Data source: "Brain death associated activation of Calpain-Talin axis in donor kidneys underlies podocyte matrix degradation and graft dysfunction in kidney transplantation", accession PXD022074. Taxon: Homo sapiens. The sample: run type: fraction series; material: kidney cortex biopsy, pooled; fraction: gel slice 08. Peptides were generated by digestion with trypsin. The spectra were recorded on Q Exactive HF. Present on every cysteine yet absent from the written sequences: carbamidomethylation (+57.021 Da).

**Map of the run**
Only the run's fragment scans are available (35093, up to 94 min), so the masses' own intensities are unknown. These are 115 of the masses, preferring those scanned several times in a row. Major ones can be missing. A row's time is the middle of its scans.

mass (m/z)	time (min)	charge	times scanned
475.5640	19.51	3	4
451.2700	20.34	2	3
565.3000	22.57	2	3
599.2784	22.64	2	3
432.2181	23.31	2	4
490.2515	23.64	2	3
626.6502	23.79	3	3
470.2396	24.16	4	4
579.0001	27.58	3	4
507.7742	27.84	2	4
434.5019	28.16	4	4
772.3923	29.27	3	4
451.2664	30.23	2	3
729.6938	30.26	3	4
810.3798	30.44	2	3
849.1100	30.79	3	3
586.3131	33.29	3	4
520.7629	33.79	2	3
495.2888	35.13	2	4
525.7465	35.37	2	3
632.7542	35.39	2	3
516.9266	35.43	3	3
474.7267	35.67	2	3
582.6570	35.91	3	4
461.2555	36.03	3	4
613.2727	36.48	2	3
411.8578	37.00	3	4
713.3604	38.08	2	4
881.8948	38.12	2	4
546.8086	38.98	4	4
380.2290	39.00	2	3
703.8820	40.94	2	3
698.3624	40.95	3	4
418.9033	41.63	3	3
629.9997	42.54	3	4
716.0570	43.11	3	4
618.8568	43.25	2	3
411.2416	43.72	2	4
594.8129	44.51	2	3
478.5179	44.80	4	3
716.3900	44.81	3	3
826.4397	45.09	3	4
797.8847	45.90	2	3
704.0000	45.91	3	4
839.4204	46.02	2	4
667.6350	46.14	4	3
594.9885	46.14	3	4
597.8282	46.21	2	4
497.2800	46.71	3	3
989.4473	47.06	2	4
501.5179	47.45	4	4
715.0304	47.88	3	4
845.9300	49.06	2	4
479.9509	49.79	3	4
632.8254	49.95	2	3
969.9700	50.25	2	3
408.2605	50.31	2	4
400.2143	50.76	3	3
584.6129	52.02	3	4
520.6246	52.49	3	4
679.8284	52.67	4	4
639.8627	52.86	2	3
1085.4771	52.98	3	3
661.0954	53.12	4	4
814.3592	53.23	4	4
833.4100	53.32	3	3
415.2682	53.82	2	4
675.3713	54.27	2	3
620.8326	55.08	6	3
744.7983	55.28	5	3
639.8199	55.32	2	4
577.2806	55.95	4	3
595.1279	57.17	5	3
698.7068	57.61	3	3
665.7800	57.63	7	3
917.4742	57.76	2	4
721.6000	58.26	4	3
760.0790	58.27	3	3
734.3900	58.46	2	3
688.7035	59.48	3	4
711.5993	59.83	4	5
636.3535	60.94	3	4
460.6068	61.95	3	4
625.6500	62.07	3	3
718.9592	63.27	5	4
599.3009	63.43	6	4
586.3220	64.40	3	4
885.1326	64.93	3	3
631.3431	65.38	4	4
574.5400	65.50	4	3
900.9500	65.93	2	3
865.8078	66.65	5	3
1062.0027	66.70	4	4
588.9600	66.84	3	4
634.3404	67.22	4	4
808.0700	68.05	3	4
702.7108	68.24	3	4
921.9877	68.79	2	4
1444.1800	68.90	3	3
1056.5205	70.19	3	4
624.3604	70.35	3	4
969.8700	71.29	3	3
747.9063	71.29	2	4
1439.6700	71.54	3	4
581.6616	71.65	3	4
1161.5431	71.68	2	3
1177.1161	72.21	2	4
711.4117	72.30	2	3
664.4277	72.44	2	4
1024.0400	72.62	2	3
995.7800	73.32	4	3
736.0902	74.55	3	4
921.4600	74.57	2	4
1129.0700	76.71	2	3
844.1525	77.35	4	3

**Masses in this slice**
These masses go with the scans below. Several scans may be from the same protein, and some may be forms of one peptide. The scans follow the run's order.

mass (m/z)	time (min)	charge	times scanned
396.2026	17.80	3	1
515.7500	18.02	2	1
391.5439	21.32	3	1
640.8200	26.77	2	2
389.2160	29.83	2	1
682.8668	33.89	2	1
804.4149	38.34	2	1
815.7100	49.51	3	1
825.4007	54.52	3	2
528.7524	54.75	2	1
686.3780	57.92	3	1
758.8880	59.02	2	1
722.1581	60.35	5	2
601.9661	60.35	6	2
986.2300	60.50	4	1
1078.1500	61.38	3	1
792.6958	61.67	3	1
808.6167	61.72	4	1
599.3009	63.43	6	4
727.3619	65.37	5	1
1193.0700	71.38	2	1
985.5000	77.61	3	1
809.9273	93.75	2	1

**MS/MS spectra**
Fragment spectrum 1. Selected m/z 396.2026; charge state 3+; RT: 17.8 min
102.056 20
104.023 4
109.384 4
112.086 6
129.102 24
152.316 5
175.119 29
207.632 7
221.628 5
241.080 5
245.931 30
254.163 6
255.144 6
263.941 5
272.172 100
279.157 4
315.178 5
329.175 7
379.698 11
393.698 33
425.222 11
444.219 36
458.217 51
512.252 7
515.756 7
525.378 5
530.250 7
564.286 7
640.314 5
Candidate: RRESQEEPR
Reliability: very strong, 99%
Peak identities: 102.056 (Imm-E) | 112.086 (Imm-R-NH3) | 175.119 (y1) | 221.628 (b3++) | 254.163 (y2-H2O) | 255.144 (y2-NH3) | 272.172 (y2) | 329.175 (b5++) | 393.698 (b6++) | 425.222 (b3-NH3) | 458.217 (b7++) | 512.252 (b4-NH3) | 515.756 (y8++) | 530.250 (y4) | 640.314 (b5-NH3)

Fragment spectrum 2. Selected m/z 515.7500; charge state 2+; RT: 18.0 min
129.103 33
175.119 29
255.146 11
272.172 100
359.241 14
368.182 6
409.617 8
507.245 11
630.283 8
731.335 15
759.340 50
Candidate: RESQEEPR
Reliability: strong, 90%
Peak identities: 175.119 (y1) | 255.146 (y2-NH3) | 272.172 (y2) | 507.245 (parent-NH3++) | 630.283 (b5) | 731.335 (a6) | 759.340 (b6)

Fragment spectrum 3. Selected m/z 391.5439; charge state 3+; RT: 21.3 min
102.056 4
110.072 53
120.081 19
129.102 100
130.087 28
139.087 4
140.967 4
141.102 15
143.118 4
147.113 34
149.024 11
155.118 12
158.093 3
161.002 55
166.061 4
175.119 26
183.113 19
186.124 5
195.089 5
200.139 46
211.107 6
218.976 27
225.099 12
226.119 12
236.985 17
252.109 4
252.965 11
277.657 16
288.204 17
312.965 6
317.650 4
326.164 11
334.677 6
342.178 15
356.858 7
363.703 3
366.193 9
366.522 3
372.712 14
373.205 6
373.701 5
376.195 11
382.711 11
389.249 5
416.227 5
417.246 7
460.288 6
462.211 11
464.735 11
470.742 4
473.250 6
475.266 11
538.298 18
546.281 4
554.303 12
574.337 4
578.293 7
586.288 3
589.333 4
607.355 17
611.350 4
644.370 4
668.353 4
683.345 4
Candidate: NINSHFANKK
Reliability: very strong, 99%
Peak identities: 110.072 (Imm-H) | 120.081 (Imm-F) | 129.102 (y1-H2O) | 130.087 (y1-NH3) | 147.113 (y1) | 200.139 (a2) | 211.107 (b2-NH3) | 342.178 (b3) | 372.712 (y6++) | 389.249 (y3) | 416.227 (y7++) | 460.288 (y4) | 464.735 (y8-NH3++) | 473.250 (y8++) | 607.355 (y5)

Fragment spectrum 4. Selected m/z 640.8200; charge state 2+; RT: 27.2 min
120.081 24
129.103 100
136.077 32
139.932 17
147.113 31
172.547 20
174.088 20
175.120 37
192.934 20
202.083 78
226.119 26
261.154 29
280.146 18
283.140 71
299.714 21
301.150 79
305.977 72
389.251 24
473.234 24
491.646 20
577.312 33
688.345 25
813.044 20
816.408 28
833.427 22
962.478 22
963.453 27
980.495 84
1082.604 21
Candidate: NSVFQQGMKNK
Reliability: strong, 90%
Peak identities: 120.081 (Imm-F) | 129.103 (y1-H2O) | 147.113 (y1) | 174.088 (a2) | 202.083 (b2) | 261.154 (y2) | 283.140 (b3-H2O) | 301.150 (b3) | 389.251 (y3) | 577.312 (y5) | 688.345 (y6-NH3) | 816.408 (y7-NH3) | 833.427 (y7) | 980.495 (y8)

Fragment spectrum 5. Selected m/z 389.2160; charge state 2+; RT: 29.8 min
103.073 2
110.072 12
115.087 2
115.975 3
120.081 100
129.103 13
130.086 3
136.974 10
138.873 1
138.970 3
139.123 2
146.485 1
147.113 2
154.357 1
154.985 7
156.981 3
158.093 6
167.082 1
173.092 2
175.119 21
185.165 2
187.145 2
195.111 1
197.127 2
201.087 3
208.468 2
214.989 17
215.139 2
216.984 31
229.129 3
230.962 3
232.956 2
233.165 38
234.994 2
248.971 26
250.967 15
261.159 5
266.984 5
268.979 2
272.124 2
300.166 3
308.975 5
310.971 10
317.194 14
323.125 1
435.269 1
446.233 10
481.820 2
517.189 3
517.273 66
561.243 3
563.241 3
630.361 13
Candidate: FLAEAAR
Reliability: very strong, 98%
Peak identities: 120.081 (Imm-F) | 158.093 (y1-NH3) | 173.092 (AE-CO internal) | 175.119 (y1) | 201.087 (AE internal) | 229.129 (y2-NH3) | 233.165 (a2) | 261.159 (b2) | 272.124 (AEA internal) | 300.166 (y3-NH3) | 317.194 (y3) | 446.233 (y4) | 517.273 (y5) | 630.361 (y6)

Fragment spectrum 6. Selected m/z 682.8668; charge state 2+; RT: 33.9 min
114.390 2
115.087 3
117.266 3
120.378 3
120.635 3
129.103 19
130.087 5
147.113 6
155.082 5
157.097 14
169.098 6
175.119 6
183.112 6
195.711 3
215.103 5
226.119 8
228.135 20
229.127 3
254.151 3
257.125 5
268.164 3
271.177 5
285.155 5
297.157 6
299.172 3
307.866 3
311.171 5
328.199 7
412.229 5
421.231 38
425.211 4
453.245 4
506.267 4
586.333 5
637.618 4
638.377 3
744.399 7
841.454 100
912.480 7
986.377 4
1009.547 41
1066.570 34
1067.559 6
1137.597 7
Candidate: VGAAGPAPGTGSGPLR
Reliability: very strong, 99%
Peak identities: 129.103 (a2) | 155.082 (GP internal) | 157.097 (b2) | 169.098 (PA internal) | 175.119 (y1) | 226.119 (AGP internal) | 228.135 (b3) | 257.125 (GAAG internal) | 268.164 (GPL internal) | 271.177 (y2-NH3) | 297.157 (AAGP internal) | 299.172 (b4) | 412.229 (y9-H2O++) | 421.231 (y9++) | 453.245 (b6) | 506.267 (b7-H2O) | 586.333 (y6) | 744.399 (y8) | 841.454 (y9) | 912.480 (y10) | 1009.547 (y11) | 1066.570 (y12) | 1137.597 (y13)

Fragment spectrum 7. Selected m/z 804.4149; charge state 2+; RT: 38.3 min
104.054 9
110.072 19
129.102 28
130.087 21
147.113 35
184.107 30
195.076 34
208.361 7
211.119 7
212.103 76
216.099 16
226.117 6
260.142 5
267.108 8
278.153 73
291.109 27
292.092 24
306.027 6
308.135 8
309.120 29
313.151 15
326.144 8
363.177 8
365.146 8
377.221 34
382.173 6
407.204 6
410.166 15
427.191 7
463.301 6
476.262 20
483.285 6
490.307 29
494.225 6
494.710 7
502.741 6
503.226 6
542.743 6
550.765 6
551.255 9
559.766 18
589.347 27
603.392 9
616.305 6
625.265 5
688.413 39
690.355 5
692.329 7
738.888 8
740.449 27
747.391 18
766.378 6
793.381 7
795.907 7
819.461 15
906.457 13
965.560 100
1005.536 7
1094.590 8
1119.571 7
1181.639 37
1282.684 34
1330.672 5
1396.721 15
Candidate: NPNTSEPQHLLVMK
Reliability: very strong, 99%
Peak identities: 104.054 (Imm-M) | 110.072 (Imm-H) | 129.102 (y1-H2O) | 130.087 (y1-NH3) | 147.113 (y1) | 184.107 (a2) | 195.076 (b2-NH3) | 212.103 (b2) | 216.099 (NT internal) | 226.117 (PQ internal) | 260.142 (y2-H2O) | 278.153 (y2) | 308.135 (b3-H2O) | 309.120 (b3-NH3) | 313.151 (PNT internal) | 326.144 (b3) | 363.177 (PQH internal) | 377.221 (y3) | 410.166 (b4-NH3) | 427.191 (b4) | 463.301 (HLLV internal) | 476.262 (PQHL internal) | 483.285 (y8++) | 490.307 (y4) | 494.225 (b9-H2O++) | 494.710 (b9-NH3++) | 503.226 (b9++) | 550.765 (b10-H2O++) | 551.255 (b10-NH3++) | 559.766 (b10++) | 589.347 (PQHLL internal) | 603.392 (y5) | 616.305 (b11++) | 625.265 (b6-H2O) | 688.413 (PQHLLV internal) | 690.355 (y12-NH3++) | 738.888 (y13-NH3++) | 740.449 (y6) | 747.391 (y13++) | 795.907 (parent-NH3++) | 965.560 (y8) | 1094.590 (y9) | 1181.639 (y10) | 1282.684 (y11) | 1330.672 (b12) | 1396.721 (y12)

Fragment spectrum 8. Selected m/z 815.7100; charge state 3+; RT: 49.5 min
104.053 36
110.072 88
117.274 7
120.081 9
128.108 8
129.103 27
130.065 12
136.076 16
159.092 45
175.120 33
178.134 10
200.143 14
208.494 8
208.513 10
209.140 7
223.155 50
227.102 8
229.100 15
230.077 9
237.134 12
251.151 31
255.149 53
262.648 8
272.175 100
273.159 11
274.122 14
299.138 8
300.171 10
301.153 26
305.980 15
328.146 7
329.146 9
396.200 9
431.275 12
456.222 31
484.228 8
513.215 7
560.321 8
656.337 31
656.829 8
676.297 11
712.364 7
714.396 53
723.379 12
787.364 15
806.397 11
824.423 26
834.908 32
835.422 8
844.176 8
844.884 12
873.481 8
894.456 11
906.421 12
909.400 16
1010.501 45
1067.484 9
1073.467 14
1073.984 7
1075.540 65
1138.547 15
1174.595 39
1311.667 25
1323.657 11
Candidate: WINDVEDSYGQQWTYEQRK
Reliability: very strong, 99%
Peak identities: 129.103 (y1-H2O) | 136.076 (Imm-Y) | 159.092 (Imm-W) | 272.175 (a2) | 300.171 (b2) | 329.146 (NDV internal) | 396.200 (b3-H2O) | 431.275 (y3) | 560.321 (y4) | 723.379 (y5) | 787.364 (y12++) | 824.423 (y6) | 844.884 (y13++) | 909.400 (y14++) | 1010.501 (y7) | 1073.467 (y17++) | 1138.547 (y8) | 1323.657 (y10)

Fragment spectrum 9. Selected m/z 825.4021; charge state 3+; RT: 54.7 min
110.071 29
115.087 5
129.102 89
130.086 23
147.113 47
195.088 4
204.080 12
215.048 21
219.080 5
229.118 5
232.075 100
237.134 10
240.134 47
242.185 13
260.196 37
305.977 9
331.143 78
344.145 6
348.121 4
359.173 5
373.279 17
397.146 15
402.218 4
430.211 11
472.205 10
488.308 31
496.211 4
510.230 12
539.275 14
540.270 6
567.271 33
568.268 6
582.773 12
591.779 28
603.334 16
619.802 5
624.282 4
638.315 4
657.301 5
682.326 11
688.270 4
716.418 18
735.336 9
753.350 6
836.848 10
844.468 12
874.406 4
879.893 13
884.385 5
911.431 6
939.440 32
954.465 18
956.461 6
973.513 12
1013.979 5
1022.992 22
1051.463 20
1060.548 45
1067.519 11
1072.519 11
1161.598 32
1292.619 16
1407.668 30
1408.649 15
Candidate: ACVVHGSDLKDMTSEQLDDILK
Reliability: very strong, 99%
Peak identities: 110.071 (Imm-H) | 129.102 (y1-H2O) | 130.086 (y1-NH3) | 147.113 (y1) | 195.088 (HG internal) | 204.080 (a2) | 229.118 (DL internal) | 232.075 (b2) | 237.134 (VH internal) | 242.185 (y2-H2O) | 260.196 (y2) | 331.143 (b3) | 344.145 (LDD internal) | 348.121 (DMT internal) | 359.173 (CVV internal) | 373.279 (y3) | 397.146 (HGSD internal) | 402.218 (a4) | 430.211 (b4) | 472.205 (QLDD internal) | 488.308 (y4) | 539.275 (a5) | 567.271 (b5) | 582.773 (b11-H2O++) | 591.779 (b11++) | 603.334 (y5) | 624.282 (b6) | 638.315 (y11-NH3++) | 657.301 (b12++) | 716.418 (y6) | 844.468 (y7) | 879.893 (b16++) | 939.440 (b9) | 954.465 (y17++) | 973.513 (y8) | 1013.979 (y18-H2O++) | 1022.992 (y18++) | 1051.463 (b19++) | 1060.548 (y9) | 1067.519 (b10) | 1072.519 (y19++) | 1161.598 (y10) | 1407.668 (y12)

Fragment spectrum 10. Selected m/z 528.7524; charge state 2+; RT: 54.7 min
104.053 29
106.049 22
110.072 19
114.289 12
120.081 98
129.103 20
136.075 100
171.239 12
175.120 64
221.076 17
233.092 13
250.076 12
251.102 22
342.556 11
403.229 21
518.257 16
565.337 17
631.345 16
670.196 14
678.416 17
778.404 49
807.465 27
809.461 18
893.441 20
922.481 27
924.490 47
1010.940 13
Candidate: YDFIDLDR
Reliability: very strong, 99%
Peak identities: 120.081 (Imm-F) | 136.075 (Imm-Y) | 175.120 (y1) | 251.102 (a2) | 403.229 (y3) | 518.257 (y4) | 631.345 (y5) | 778.404 (y6) | 893.441 (y7)

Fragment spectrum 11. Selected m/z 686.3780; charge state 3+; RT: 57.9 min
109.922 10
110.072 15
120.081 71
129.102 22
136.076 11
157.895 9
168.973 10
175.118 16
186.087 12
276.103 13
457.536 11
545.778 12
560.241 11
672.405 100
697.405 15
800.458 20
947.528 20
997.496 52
Candidate: QRELGLNADLFQPTSLVR
Reliability: strong, 90%
Peak identities: 120.081 (Imm-F) | 175.118 (y1) | 186.087 (NA internal) | 672.405 (y6) | 697.405 (b6) | 800.458 (y7) | 947.528 (y8) | 997.496 (b9)

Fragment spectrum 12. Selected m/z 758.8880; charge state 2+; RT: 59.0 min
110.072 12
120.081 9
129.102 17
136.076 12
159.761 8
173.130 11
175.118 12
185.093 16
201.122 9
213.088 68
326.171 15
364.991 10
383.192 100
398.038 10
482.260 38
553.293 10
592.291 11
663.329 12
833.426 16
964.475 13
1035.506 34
Candidate: [Delta:H(2)C(2)]-ADIGVAMGIAGSDVSK
Reliability: strong, 90%
Peak identities: 129.102 (y1-H2O) | 185.093 (a2) | 213.088 (b2) | 326.171 (b3) | 383.192 (b4) | 482.260 (b5) | 553.293 (b6) | 592.291 (y6) | 663.329 (y7) | 833.426 (y9) | 964.475 (y10) | 1035.506 (y11)

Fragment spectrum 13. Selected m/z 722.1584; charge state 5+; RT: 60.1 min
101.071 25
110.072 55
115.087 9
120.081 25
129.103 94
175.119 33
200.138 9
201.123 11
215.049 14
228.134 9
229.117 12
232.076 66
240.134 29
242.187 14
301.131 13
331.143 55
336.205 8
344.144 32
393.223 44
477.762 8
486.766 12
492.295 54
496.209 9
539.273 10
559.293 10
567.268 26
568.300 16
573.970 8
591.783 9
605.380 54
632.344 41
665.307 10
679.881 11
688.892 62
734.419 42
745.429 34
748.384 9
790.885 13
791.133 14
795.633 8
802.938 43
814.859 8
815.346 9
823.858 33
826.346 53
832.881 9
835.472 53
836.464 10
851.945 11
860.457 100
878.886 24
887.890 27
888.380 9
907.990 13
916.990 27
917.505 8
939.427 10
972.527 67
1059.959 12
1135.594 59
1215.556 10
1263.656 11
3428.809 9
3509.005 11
Relative to scan 9, this peptide measures about 1132.57 Da heavier. Shared peaks include that scan's b2, b3, b5, b9 and b11++.
Candidate: ACVVHGSDLKDM[Oxidation]TSEQLDDILKYHTEIVFAR
Reliability: very strong, 99%
Peak identities: 101.071 (Imm-Q) | 110.072 (Imm-H) | 120.081 (Imm-F) | 175.119 (y1) | 201.123 (DL-CO internal) | 229.117 (DL internal) | 232.076 (b2) | 242.187 (LK internal) | 301.131 (YH internal) | 331.143 (b3) | 336.205 (VVH internal) | 344.144 (LDD internal) | 393.223 (y3) | 477.762 (y8-H2O++) | 486.766 (y8++) | 492.295 (y4) | 539.273 (a5) | 559.293 (y9-H2O++) | 567.268 (b5) | 568.300 (y9++) | 573.970 (y14+++) | 591.783 (b11++) | 605.380 (y5) | 632.344 (y10++) | 665.307 (b12++) | 679.881 (y11-H2O++) | 688.892 (y11++) | 734.419 (y6) | 745.429 (y12++) | 802.938 (y13++) | 814.859 (b15-H2O++) | 815.346 (b15-NH3++) | 823.858 (b15++) | 826.346 (b8) | 835.472 (y7) | 851.945 (y14-NH3++) | 860.457 (y14++) | 878.886 (b16-H2O++) | 887.890 (b16++) | 907.990 (y15-H2O++) | 916.990 (y15++) | 939.427 (b9) | 972.527 (y8) | 1135.594 (y9)

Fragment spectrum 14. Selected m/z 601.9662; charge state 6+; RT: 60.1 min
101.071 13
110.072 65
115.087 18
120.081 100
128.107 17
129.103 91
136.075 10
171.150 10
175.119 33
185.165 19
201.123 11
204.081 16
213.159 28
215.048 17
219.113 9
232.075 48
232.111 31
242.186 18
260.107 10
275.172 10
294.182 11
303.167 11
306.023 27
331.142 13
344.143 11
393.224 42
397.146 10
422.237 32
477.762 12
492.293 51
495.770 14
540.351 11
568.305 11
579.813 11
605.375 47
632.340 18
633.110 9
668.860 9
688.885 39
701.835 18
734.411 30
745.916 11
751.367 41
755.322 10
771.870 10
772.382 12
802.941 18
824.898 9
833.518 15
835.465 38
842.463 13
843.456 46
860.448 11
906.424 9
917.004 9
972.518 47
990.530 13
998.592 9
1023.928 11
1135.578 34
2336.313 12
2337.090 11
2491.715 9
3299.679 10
The same neutral mass as scan 13, in a different charge state and at about the same time. The peaks in common include that scan's y8, y9, y9++, y10++, y11++, y13++, y14++ and y15++.
Candidate: ACVVHGSDLKDM[Oxidation]TSEQLDDILKYHTEIVFAR
Reliability: very strong, 99%
Peak identities: 101.071 (Imm-Q) | 110.072 (Imm-H) | 120.081 (Imm-F) | 136.075 (Imm-Y) | 175.119 (y1) | 185.165 (IV-CO internal) | 204.081 (a2) | 213.159 (IV internal) | 219.113 (FA internal) | 232.075 (b2) | 232.111 (CV-CO internal) | 242.186 (LK internal) | 260.107 (CV internal) | 331.142 (b3) | 344.143 (LDD internal) | 393.224 (y3) | 397.146 (HGSD internal) | 477.762 (y8-H2O++) | 492.293 (y4) | 568.305 (y9++) | 605.375 (y5) | 632.340 (y10++) | 688.885 (y11++) | 734.411 (y6) | 802.941 (y13++) | 835.465 (y7) | 860.448 (y14++) | 917.004 (y15++) | 972.518 (y8) | 1135.578 (y9)

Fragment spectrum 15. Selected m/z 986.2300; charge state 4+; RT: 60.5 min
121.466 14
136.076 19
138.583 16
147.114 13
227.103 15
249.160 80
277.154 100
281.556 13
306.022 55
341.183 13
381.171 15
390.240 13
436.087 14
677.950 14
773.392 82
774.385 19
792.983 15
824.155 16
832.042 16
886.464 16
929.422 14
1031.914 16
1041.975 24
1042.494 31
Candidate: IYIYPDKLGYETTDALPESSTCSSTLFLPHYASAK via the M+3 peak
Reliability: weak, 60%
Peak identities: 136.076 (Imm-Y) | 147.114 (y1) | 227.103 (PE internal) | 249.160 (a2) | 277.154 (b2) | 341.183 (PDK internal) | 390.240 (b3) | 773.392 (y7) | 886.464 (y8) | 1041.975 (y19++)

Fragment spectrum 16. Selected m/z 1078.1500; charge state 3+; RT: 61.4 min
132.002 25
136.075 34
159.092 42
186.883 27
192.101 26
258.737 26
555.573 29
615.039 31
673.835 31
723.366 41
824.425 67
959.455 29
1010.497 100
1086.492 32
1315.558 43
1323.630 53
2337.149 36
Candidate: VDWDDRWINDVEDSYGQQWTYEQRK via the M+1 peak
Reliability: strong, 90%
Peak identities: 136.075 (Imm-Y) | 159.092 (Imm-W) | 723.366 (y5) | 824.425 (y6) | 1010.497 (y7) | 1086.492 (b8) | 1315.558 (b10) | 1323.630 (y10)

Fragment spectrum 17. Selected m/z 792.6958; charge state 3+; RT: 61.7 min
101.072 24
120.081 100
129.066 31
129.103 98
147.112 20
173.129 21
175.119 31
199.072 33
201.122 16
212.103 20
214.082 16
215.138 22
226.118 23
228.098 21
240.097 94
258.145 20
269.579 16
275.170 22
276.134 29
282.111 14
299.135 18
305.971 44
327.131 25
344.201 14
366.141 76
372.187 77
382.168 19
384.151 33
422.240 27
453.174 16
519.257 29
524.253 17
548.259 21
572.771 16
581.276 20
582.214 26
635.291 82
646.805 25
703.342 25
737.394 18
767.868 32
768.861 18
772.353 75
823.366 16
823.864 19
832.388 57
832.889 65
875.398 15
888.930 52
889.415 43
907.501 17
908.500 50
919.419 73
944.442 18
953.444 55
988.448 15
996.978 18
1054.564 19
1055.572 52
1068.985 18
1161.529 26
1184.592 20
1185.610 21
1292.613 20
Candidate: [Gln->pyro-Glu]-QQSGSELEELMNKFHSMNQR
Reliability: very strong, 99%
Peak identities: 101.072 (Imm-Q) | 120.081 (Imm-F) | 175.119 (y1) | 212.103 (a2) | 240.097 (b2) | 299.135 (a3) | 327.131 (b3) | 366.141 (b4-H2O) | 384.151 (b4) | 453.174 (b5-H2O) | 524.253 (y8++) | 548.259 (y4) | 572.771 (y9-NH3++) | 581.276 (y9++) | 582.214 (b6-H2O) | 635.291 (y5) | 646.805 (y10++) | 703.342 (y11++) | 767.868 (y12++) | 772.353 (y6) | 823.864 (y13-NH3++) | 832.388 (y13++) | 832.889 (y13++ isotope) | 888.930 (y14++) | 919.419 (y7) | 944.442 (y15-H2O++) | 953.444 (y15++) | 988.448 (y16-NH3++) | 996.978 (y16++) | 1068.985 (y18++) | 1292.613 (y10)

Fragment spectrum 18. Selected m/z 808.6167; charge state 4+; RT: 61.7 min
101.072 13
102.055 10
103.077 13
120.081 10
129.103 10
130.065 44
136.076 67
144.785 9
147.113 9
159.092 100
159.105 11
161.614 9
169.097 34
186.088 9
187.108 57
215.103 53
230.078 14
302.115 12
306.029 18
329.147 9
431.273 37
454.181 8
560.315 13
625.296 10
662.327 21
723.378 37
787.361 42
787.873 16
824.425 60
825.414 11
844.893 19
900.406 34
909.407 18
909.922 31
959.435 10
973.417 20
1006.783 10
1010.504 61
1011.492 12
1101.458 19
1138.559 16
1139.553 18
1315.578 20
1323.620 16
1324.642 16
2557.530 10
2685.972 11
Compared with scan 8, this peptide measures about 786.33 Da heavier. Recurring here: scan 8's y3, y4, y5, y6, y7, y8, y13++ and y14++.
Candidate: VDWDDRWINDVEDSYGQQWTYEQRK
Reliability: very strong, 99%
Peak identities: 101.072 (Imm-Q) | 102.055 (Imm-E) | 129.103 (y1-H2O) | 136.076 (Imm-Y) | 147.113 (y1) | 159.092 (Imm-W) | 186.088 (GQ internal) | 187.108 (a2) | 215.103 (b2) | 230.078 (ND internal) | 302.115 (DW internal) | 329.147 (NDV internal) | 431.273 (y3) | 560.315 (y4) | 625.296 (y9-NH3++) | 662.327 (y10++) | 723.378 (y5) | 824.425 (y6) | 844.893 (y13++) | 900.406 (y14-H2O++) | 909.407 (y14++) | 973.417 (b7) | 1010.504 (y7) | 1138.559 (y8) | 1139.553 (y8 isotope) | 1315.578 (b10)

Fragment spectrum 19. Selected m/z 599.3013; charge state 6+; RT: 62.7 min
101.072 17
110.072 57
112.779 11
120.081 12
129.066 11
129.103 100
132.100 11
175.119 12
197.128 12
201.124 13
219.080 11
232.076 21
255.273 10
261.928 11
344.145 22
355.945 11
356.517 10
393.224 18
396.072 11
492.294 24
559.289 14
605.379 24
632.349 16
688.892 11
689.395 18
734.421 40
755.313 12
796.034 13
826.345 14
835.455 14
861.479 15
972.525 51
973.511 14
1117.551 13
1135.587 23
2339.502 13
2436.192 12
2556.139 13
Relative to scan 14, the neutral mass is about 15.99 Da lighter. Shared peaks include scan 14's y4, y5, y6, y7, y8, y9, y10++ and y11++.
Candidate: ACVVHGSDLKDMTSEQLDDILKYHTEIVFAR
Reliability: strong, 90%
Peak identities: 101.072 (Imm-Q) | 110.072 (Imm-H) | 120.081 (Imm-F) | 175.119 (y1) | 232.076 (b2) | 344.145 (LDD internal) | 356.517 (b10+++) | 393.224 (y3) | 492.294 (y4) | 559.289 (y9-H2O++) | 605.379 (y5) | 632.349 (y10++) | 688.892 (y11++) | 689.395 (y11++ isotope) | 734.421 (y6) | 826.345 (b8) | 835.455 (y7) | 972.525 (y8) | 1135.587 (y9)

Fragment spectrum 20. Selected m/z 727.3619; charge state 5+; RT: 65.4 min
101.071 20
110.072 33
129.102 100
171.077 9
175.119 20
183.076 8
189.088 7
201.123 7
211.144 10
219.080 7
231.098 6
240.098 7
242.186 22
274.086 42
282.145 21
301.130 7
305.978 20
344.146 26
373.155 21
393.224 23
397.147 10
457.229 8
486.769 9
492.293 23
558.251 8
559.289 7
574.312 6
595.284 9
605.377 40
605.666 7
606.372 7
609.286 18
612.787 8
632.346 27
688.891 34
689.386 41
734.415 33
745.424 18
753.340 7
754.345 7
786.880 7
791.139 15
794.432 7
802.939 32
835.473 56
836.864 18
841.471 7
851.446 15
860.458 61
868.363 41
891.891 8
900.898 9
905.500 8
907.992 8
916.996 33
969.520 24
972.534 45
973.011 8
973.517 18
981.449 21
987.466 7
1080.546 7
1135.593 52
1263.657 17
Compared with scan 19, the neutral mass is about 42.01 Da heavier. Recurring here: that scan's y4, y5, y6, y7, y8, y9, y10++ and y11++. Moved by the same mass: that scan's b2 to 274.086, b8 to 868.363.
Candidate: [Acetyl]-ACVVHGSDLKDMTSEQLDDILKYHTEIVFAR
Reliability: strong, 90%
Peak identities: 101.071 (Imm-Q) | 110.072 (Imm-H) | 171.077 (TS-H2O internal) | 175.119 (y1) | 189.088 (TS internal) | 231.098 (TE internal) | 242.186 (LK internal) | 274.086 (b2) | 301.130 (YH internal) | 344.146 (LDD internal) | 373.155 (b3) | 393.224 (y3) | 397.147 (HGSD internal) | 457.229 (LDDI internal) | 486.769 (y8++) | 492.293 (y4) | 558.251 (b15+++) | 559.289 (y9-H2O++) | 605.377 (y5) | 609.286 (b5) | 612.787 (b11++) | 632.346 (y10++) | 688.891 (y11++) | 734.415 (y6) | 745.424 (y12++) | 753.340 (b7) | 794.432 (y13-NH3++) | 802.939 (y13++) | 835.473 (y7) | 836.864 (b15++) | 851.446 (y14-H2O++) | 860.458 (y14++) | 868.363 (b8) | 891.891 (b16-H2O++) | 900.898 (b16++) | 907.992 (y15-H2O++) | 916.996 (y15++) | 972.534 (y8) | 981.449 (b9) | 1080.546 (y18-NH3++) | 1135.593 (y9)

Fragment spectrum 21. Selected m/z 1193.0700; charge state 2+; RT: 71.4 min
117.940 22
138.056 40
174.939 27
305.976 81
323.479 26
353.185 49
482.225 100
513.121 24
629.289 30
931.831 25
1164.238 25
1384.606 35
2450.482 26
Candidate: [Gln->pyro-Glu]-QLQEFSTAIEEYNCALTEKK
Reliability: weak, 60%
Peak identities: 353.185 (b3) | 482.225 (b4) | 629.289 (b5)

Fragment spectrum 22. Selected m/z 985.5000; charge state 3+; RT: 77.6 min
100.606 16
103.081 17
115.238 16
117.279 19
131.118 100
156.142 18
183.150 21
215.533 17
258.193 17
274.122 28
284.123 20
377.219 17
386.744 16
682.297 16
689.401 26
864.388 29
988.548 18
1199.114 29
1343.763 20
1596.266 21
Candidate: LCPADPDWIAFIHSNDIWISNIVTR via the M+1 peak
Reliability: weak, 60%
Peak identities: 274.122 (b2) | 284.123 (PAD internal) | 689.401 (y6) | 988.548 (y8) | 1199.114 (y20++)

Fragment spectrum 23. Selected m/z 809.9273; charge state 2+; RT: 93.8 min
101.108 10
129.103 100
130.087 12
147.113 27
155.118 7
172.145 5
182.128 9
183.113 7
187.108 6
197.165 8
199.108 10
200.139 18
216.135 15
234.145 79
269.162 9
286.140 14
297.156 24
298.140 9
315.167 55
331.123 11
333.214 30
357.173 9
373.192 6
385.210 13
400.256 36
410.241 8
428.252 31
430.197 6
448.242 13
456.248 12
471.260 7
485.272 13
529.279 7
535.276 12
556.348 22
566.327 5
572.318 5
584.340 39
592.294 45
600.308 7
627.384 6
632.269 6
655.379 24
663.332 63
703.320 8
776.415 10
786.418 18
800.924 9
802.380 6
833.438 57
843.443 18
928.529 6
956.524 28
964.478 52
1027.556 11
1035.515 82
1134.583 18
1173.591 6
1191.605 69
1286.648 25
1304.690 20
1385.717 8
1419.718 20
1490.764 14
Relative to scan 12, the neutral mass is about 102.08 Da heavier. The peaks in common include scan 12's y6, y7, y9, y10 and y11. Moved by the same mass: that scan's b2 to 315.167 (b3 here), b3 to 428.252 (b4 here), b4 to 485.272 (b5 here), b5 to 584.340 (b6 here), b6 to 655.379 (b7 here).
Candidate: KADIGVAMGIAGSDVSK
Reliability: very strong, 99%
Peak identities: 101.108 (a1) | 129.103 (y1-H2O) | 130.087 (y1-NH3) | 147.113 (y1) | 172.145 (a2) | 182.128 (b2-H2O) | 183.113 (b2-NH3) | 187.108 (VS internal) | 200.139 (b2) | 216.135 (y2-H2O) | 234.145 (y2) | 286.140 (DIG internal) | 297.156 (b3-H2O) | 298.140 (b3-NH3) | 315.167 (b3) | 331.123 (AGSD internal) | 333.214 (y3) | 373.192 (AMGI internal) | 385.210 (DIGV internal) | 400.256 (a4) | 410.241 (b4-H2O) | 428.252 (b4) | 448.242 (y4) | 485.272 (b5) | 535.276 (y5) | 556.348 (a6) | 566.327 (b6-H2O) | 584.340 (b6) | 592.294 (y6) | 627.384 (a7) | 655.379 (b7) | 663.332 (y7) | 776.415 (y8) | 786.418 (b8) | 800.924 (parent-H2O++) | 833.438 (y9) | 843.443 (b9) | 928.529 (a10) | 956.524 (b10) | 964.478 (y10) | 1027.556 (b11) | 1035.515 (y11) | 1134.583 (y12) | 1173.591 (y13-H2O) | 1191.605 (y13) | 1286.648 (b14) | 1304.690 (y14) | 1385.717 (b15) | 1419.718 (y15) | 1490.764 (y16)

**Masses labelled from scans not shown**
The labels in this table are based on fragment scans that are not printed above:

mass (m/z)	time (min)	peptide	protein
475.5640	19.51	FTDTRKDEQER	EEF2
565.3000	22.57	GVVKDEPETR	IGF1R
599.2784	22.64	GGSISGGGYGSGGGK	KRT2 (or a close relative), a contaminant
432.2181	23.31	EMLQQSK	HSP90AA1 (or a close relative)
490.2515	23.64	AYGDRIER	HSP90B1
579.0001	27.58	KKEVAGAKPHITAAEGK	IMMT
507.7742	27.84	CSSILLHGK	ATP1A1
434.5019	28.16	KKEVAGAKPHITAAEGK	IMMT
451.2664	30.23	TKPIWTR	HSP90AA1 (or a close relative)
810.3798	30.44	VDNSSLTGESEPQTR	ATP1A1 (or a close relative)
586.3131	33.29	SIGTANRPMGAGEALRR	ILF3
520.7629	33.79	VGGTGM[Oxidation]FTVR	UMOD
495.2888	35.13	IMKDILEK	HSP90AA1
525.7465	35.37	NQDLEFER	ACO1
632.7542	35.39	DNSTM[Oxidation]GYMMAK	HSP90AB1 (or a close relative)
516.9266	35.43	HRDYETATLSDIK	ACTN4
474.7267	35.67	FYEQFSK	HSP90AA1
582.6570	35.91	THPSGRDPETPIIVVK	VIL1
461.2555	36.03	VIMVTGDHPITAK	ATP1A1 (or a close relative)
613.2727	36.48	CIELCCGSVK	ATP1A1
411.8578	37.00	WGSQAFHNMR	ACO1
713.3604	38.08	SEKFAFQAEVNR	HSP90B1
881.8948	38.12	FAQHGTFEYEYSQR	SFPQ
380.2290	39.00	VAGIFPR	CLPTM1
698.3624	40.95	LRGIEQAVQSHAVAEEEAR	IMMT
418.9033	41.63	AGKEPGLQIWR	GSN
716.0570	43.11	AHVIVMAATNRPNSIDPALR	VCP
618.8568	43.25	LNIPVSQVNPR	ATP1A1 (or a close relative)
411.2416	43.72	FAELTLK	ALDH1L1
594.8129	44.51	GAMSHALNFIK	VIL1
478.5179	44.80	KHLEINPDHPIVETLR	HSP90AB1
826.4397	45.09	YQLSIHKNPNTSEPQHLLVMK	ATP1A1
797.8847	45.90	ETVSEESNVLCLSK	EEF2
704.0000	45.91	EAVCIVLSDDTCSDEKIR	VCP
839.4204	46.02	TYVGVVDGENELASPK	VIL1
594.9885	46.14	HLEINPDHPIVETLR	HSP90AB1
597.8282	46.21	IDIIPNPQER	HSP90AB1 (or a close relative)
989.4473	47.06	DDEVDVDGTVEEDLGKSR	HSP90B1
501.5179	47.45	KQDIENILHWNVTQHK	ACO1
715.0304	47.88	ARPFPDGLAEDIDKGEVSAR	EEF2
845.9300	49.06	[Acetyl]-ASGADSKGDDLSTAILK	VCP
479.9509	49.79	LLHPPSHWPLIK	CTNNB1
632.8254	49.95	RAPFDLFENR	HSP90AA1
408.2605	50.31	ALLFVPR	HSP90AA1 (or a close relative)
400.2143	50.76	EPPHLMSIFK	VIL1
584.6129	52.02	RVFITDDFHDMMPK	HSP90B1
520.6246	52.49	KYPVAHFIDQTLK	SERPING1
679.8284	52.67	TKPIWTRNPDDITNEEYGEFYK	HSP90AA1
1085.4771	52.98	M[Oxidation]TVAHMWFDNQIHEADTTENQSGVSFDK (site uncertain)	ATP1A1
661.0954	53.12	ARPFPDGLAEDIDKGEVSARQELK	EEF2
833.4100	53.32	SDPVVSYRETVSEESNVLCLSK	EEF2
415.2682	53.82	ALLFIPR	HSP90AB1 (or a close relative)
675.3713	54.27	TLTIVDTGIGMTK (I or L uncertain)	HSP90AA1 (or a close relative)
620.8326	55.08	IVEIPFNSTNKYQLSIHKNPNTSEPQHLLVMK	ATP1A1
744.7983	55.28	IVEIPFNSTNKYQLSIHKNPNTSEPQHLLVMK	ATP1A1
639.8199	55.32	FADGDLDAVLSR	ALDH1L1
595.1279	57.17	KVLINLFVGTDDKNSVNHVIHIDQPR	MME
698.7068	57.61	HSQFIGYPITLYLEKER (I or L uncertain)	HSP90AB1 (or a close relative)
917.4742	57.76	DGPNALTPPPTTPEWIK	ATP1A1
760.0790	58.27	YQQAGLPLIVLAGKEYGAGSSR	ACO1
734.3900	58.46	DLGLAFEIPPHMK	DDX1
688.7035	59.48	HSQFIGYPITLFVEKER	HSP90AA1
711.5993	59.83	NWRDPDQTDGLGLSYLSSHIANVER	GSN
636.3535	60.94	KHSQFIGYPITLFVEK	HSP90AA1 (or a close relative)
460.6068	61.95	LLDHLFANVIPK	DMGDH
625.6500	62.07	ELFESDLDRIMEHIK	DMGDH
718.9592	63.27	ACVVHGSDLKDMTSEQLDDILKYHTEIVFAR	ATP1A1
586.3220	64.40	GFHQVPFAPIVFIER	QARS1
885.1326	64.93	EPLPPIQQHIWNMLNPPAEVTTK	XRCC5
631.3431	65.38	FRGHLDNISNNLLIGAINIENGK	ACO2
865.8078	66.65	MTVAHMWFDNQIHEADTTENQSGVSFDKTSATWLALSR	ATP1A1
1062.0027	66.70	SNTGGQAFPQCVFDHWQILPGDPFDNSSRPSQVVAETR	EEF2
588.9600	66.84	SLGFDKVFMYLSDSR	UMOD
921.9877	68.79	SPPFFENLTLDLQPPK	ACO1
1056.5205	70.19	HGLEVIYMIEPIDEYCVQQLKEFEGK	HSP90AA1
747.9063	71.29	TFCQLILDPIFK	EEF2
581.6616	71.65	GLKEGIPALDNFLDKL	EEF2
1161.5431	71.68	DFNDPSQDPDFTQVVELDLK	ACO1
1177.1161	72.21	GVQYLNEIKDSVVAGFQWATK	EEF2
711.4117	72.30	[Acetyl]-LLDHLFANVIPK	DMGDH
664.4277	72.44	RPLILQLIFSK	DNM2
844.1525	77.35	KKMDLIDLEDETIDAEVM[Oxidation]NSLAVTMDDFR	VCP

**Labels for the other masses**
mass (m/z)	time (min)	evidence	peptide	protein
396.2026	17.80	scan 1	RRESQEEPR	EPS8L2
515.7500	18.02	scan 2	RESQEEPR	EPS8L2
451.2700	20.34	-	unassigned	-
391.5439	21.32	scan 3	NINSHFANKK	ZW10
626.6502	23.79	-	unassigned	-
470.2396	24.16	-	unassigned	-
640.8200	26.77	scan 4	NSVFQQGMKNK	ATP1A1 (or a close relative)
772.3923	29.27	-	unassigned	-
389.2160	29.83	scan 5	FLAEAAR	HECTD3
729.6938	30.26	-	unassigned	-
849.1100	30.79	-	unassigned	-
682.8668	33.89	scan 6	VGAAGPAPGTGSGPLR	HECTD3
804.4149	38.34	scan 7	NPNTSEPQHLLVMK	ATP1A1
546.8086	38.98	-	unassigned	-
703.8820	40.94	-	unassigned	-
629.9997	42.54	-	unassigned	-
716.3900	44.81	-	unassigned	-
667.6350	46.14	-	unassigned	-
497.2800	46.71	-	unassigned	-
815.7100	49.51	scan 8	WINDVEDSYGQQWTYEQRK	ATP1A1
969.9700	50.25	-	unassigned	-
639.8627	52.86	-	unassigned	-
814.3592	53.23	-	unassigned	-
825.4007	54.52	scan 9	ACVVHGSDLKDMTSEQLDDILK	ATP1A1
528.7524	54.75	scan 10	YDFIDLDR	DPP8
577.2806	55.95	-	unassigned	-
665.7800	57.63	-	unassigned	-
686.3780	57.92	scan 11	QRELGLNADLFQPTSLVR	HECTD3
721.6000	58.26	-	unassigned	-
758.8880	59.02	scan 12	[Delta:H(2)C(2)]-ADIGVAMGIAGSDVSK	ATP1A1 (or a close relative)
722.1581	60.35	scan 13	ACVVHGSDLKDM[Oxidation]TSEQLDDILKYHTEIVFAR	ATP1A1
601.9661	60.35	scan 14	ACVVHGSDLKDM[Oxidation]TSEQLDDILKYHTEIVFAR	ATP1A1
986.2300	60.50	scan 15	IYIYPDKLGYETTDALPESSTCSSTLFLPHYASAK via the M+3 peak (uncertain)	HECTD3, if the peptide is right
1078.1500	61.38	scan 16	VDWDDRWINDVEDSYGQQWTYEQRK via the M+1 peak	ATP1A1
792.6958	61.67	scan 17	[Gln->pyro-Glu]-QQSGSELEELMNKFHSMNQR	EPS8L2
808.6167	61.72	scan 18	VDWDDRWINDVEDSYGQQWTYEQRK	ATP1A1
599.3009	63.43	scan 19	ACVVHGSDLKDMTSEQLDDILKYHTEIVFAR	ATP1A1
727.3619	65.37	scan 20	[Acetyl]-ACVVHGSDLKDMTSEQLDDILKYHTEIVFAR	ATP1A1
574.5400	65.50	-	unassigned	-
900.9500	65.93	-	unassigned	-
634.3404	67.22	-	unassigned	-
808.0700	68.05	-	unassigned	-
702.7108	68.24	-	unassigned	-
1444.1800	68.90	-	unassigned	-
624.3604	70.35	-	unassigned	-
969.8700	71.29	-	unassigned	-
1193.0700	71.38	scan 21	[Gln->pyro-Glu]-QLQEFSTAIEEYNCALTEKK (uncertain)	ZW10, if the peptide is right
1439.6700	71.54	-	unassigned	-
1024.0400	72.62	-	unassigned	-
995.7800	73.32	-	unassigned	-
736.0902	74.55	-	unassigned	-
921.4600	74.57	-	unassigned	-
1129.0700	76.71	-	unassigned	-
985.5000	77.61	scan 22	LCPADPDWIAFIHSNDIWISNIVTR via the M+1 peak (uncertain)	DPP8, if the peptide is right
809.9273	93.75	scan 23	KADIGVAMGIAGSDVSK	ATP1A1 (or a close relative)

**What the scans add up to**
- Scans 1, 2 and 17: 3 peptides of Epidermal growth factor receptor kinase substrate 8-like protein 2 (EPS8L2, Q9H6S3). These scans cover residues 237-245 and 691-710 of its 715 residues.
- Scans 4, 7, 8, 9, 12, 13, 14, 16, 18, 19, 20 and 23: 8 peptides of Sodium/potassium-transporting ATPase subunit alpha-1 (ATP1A1, P05023). These scans cover residues 495-508, 662-692, 727-743, 888-912 and 942-952 of its 1023 residues. 3 of the peptides could also come from a close relative.
- Scans 5, 6 and 11: 3 peptides of E3 ubiquitin-protein ligase HECTD3 (HECTD3, Q5T447). These scans cover residues 22-28, 75-90 and 375-392 of its 861 residues. Scan 15 may belong here too.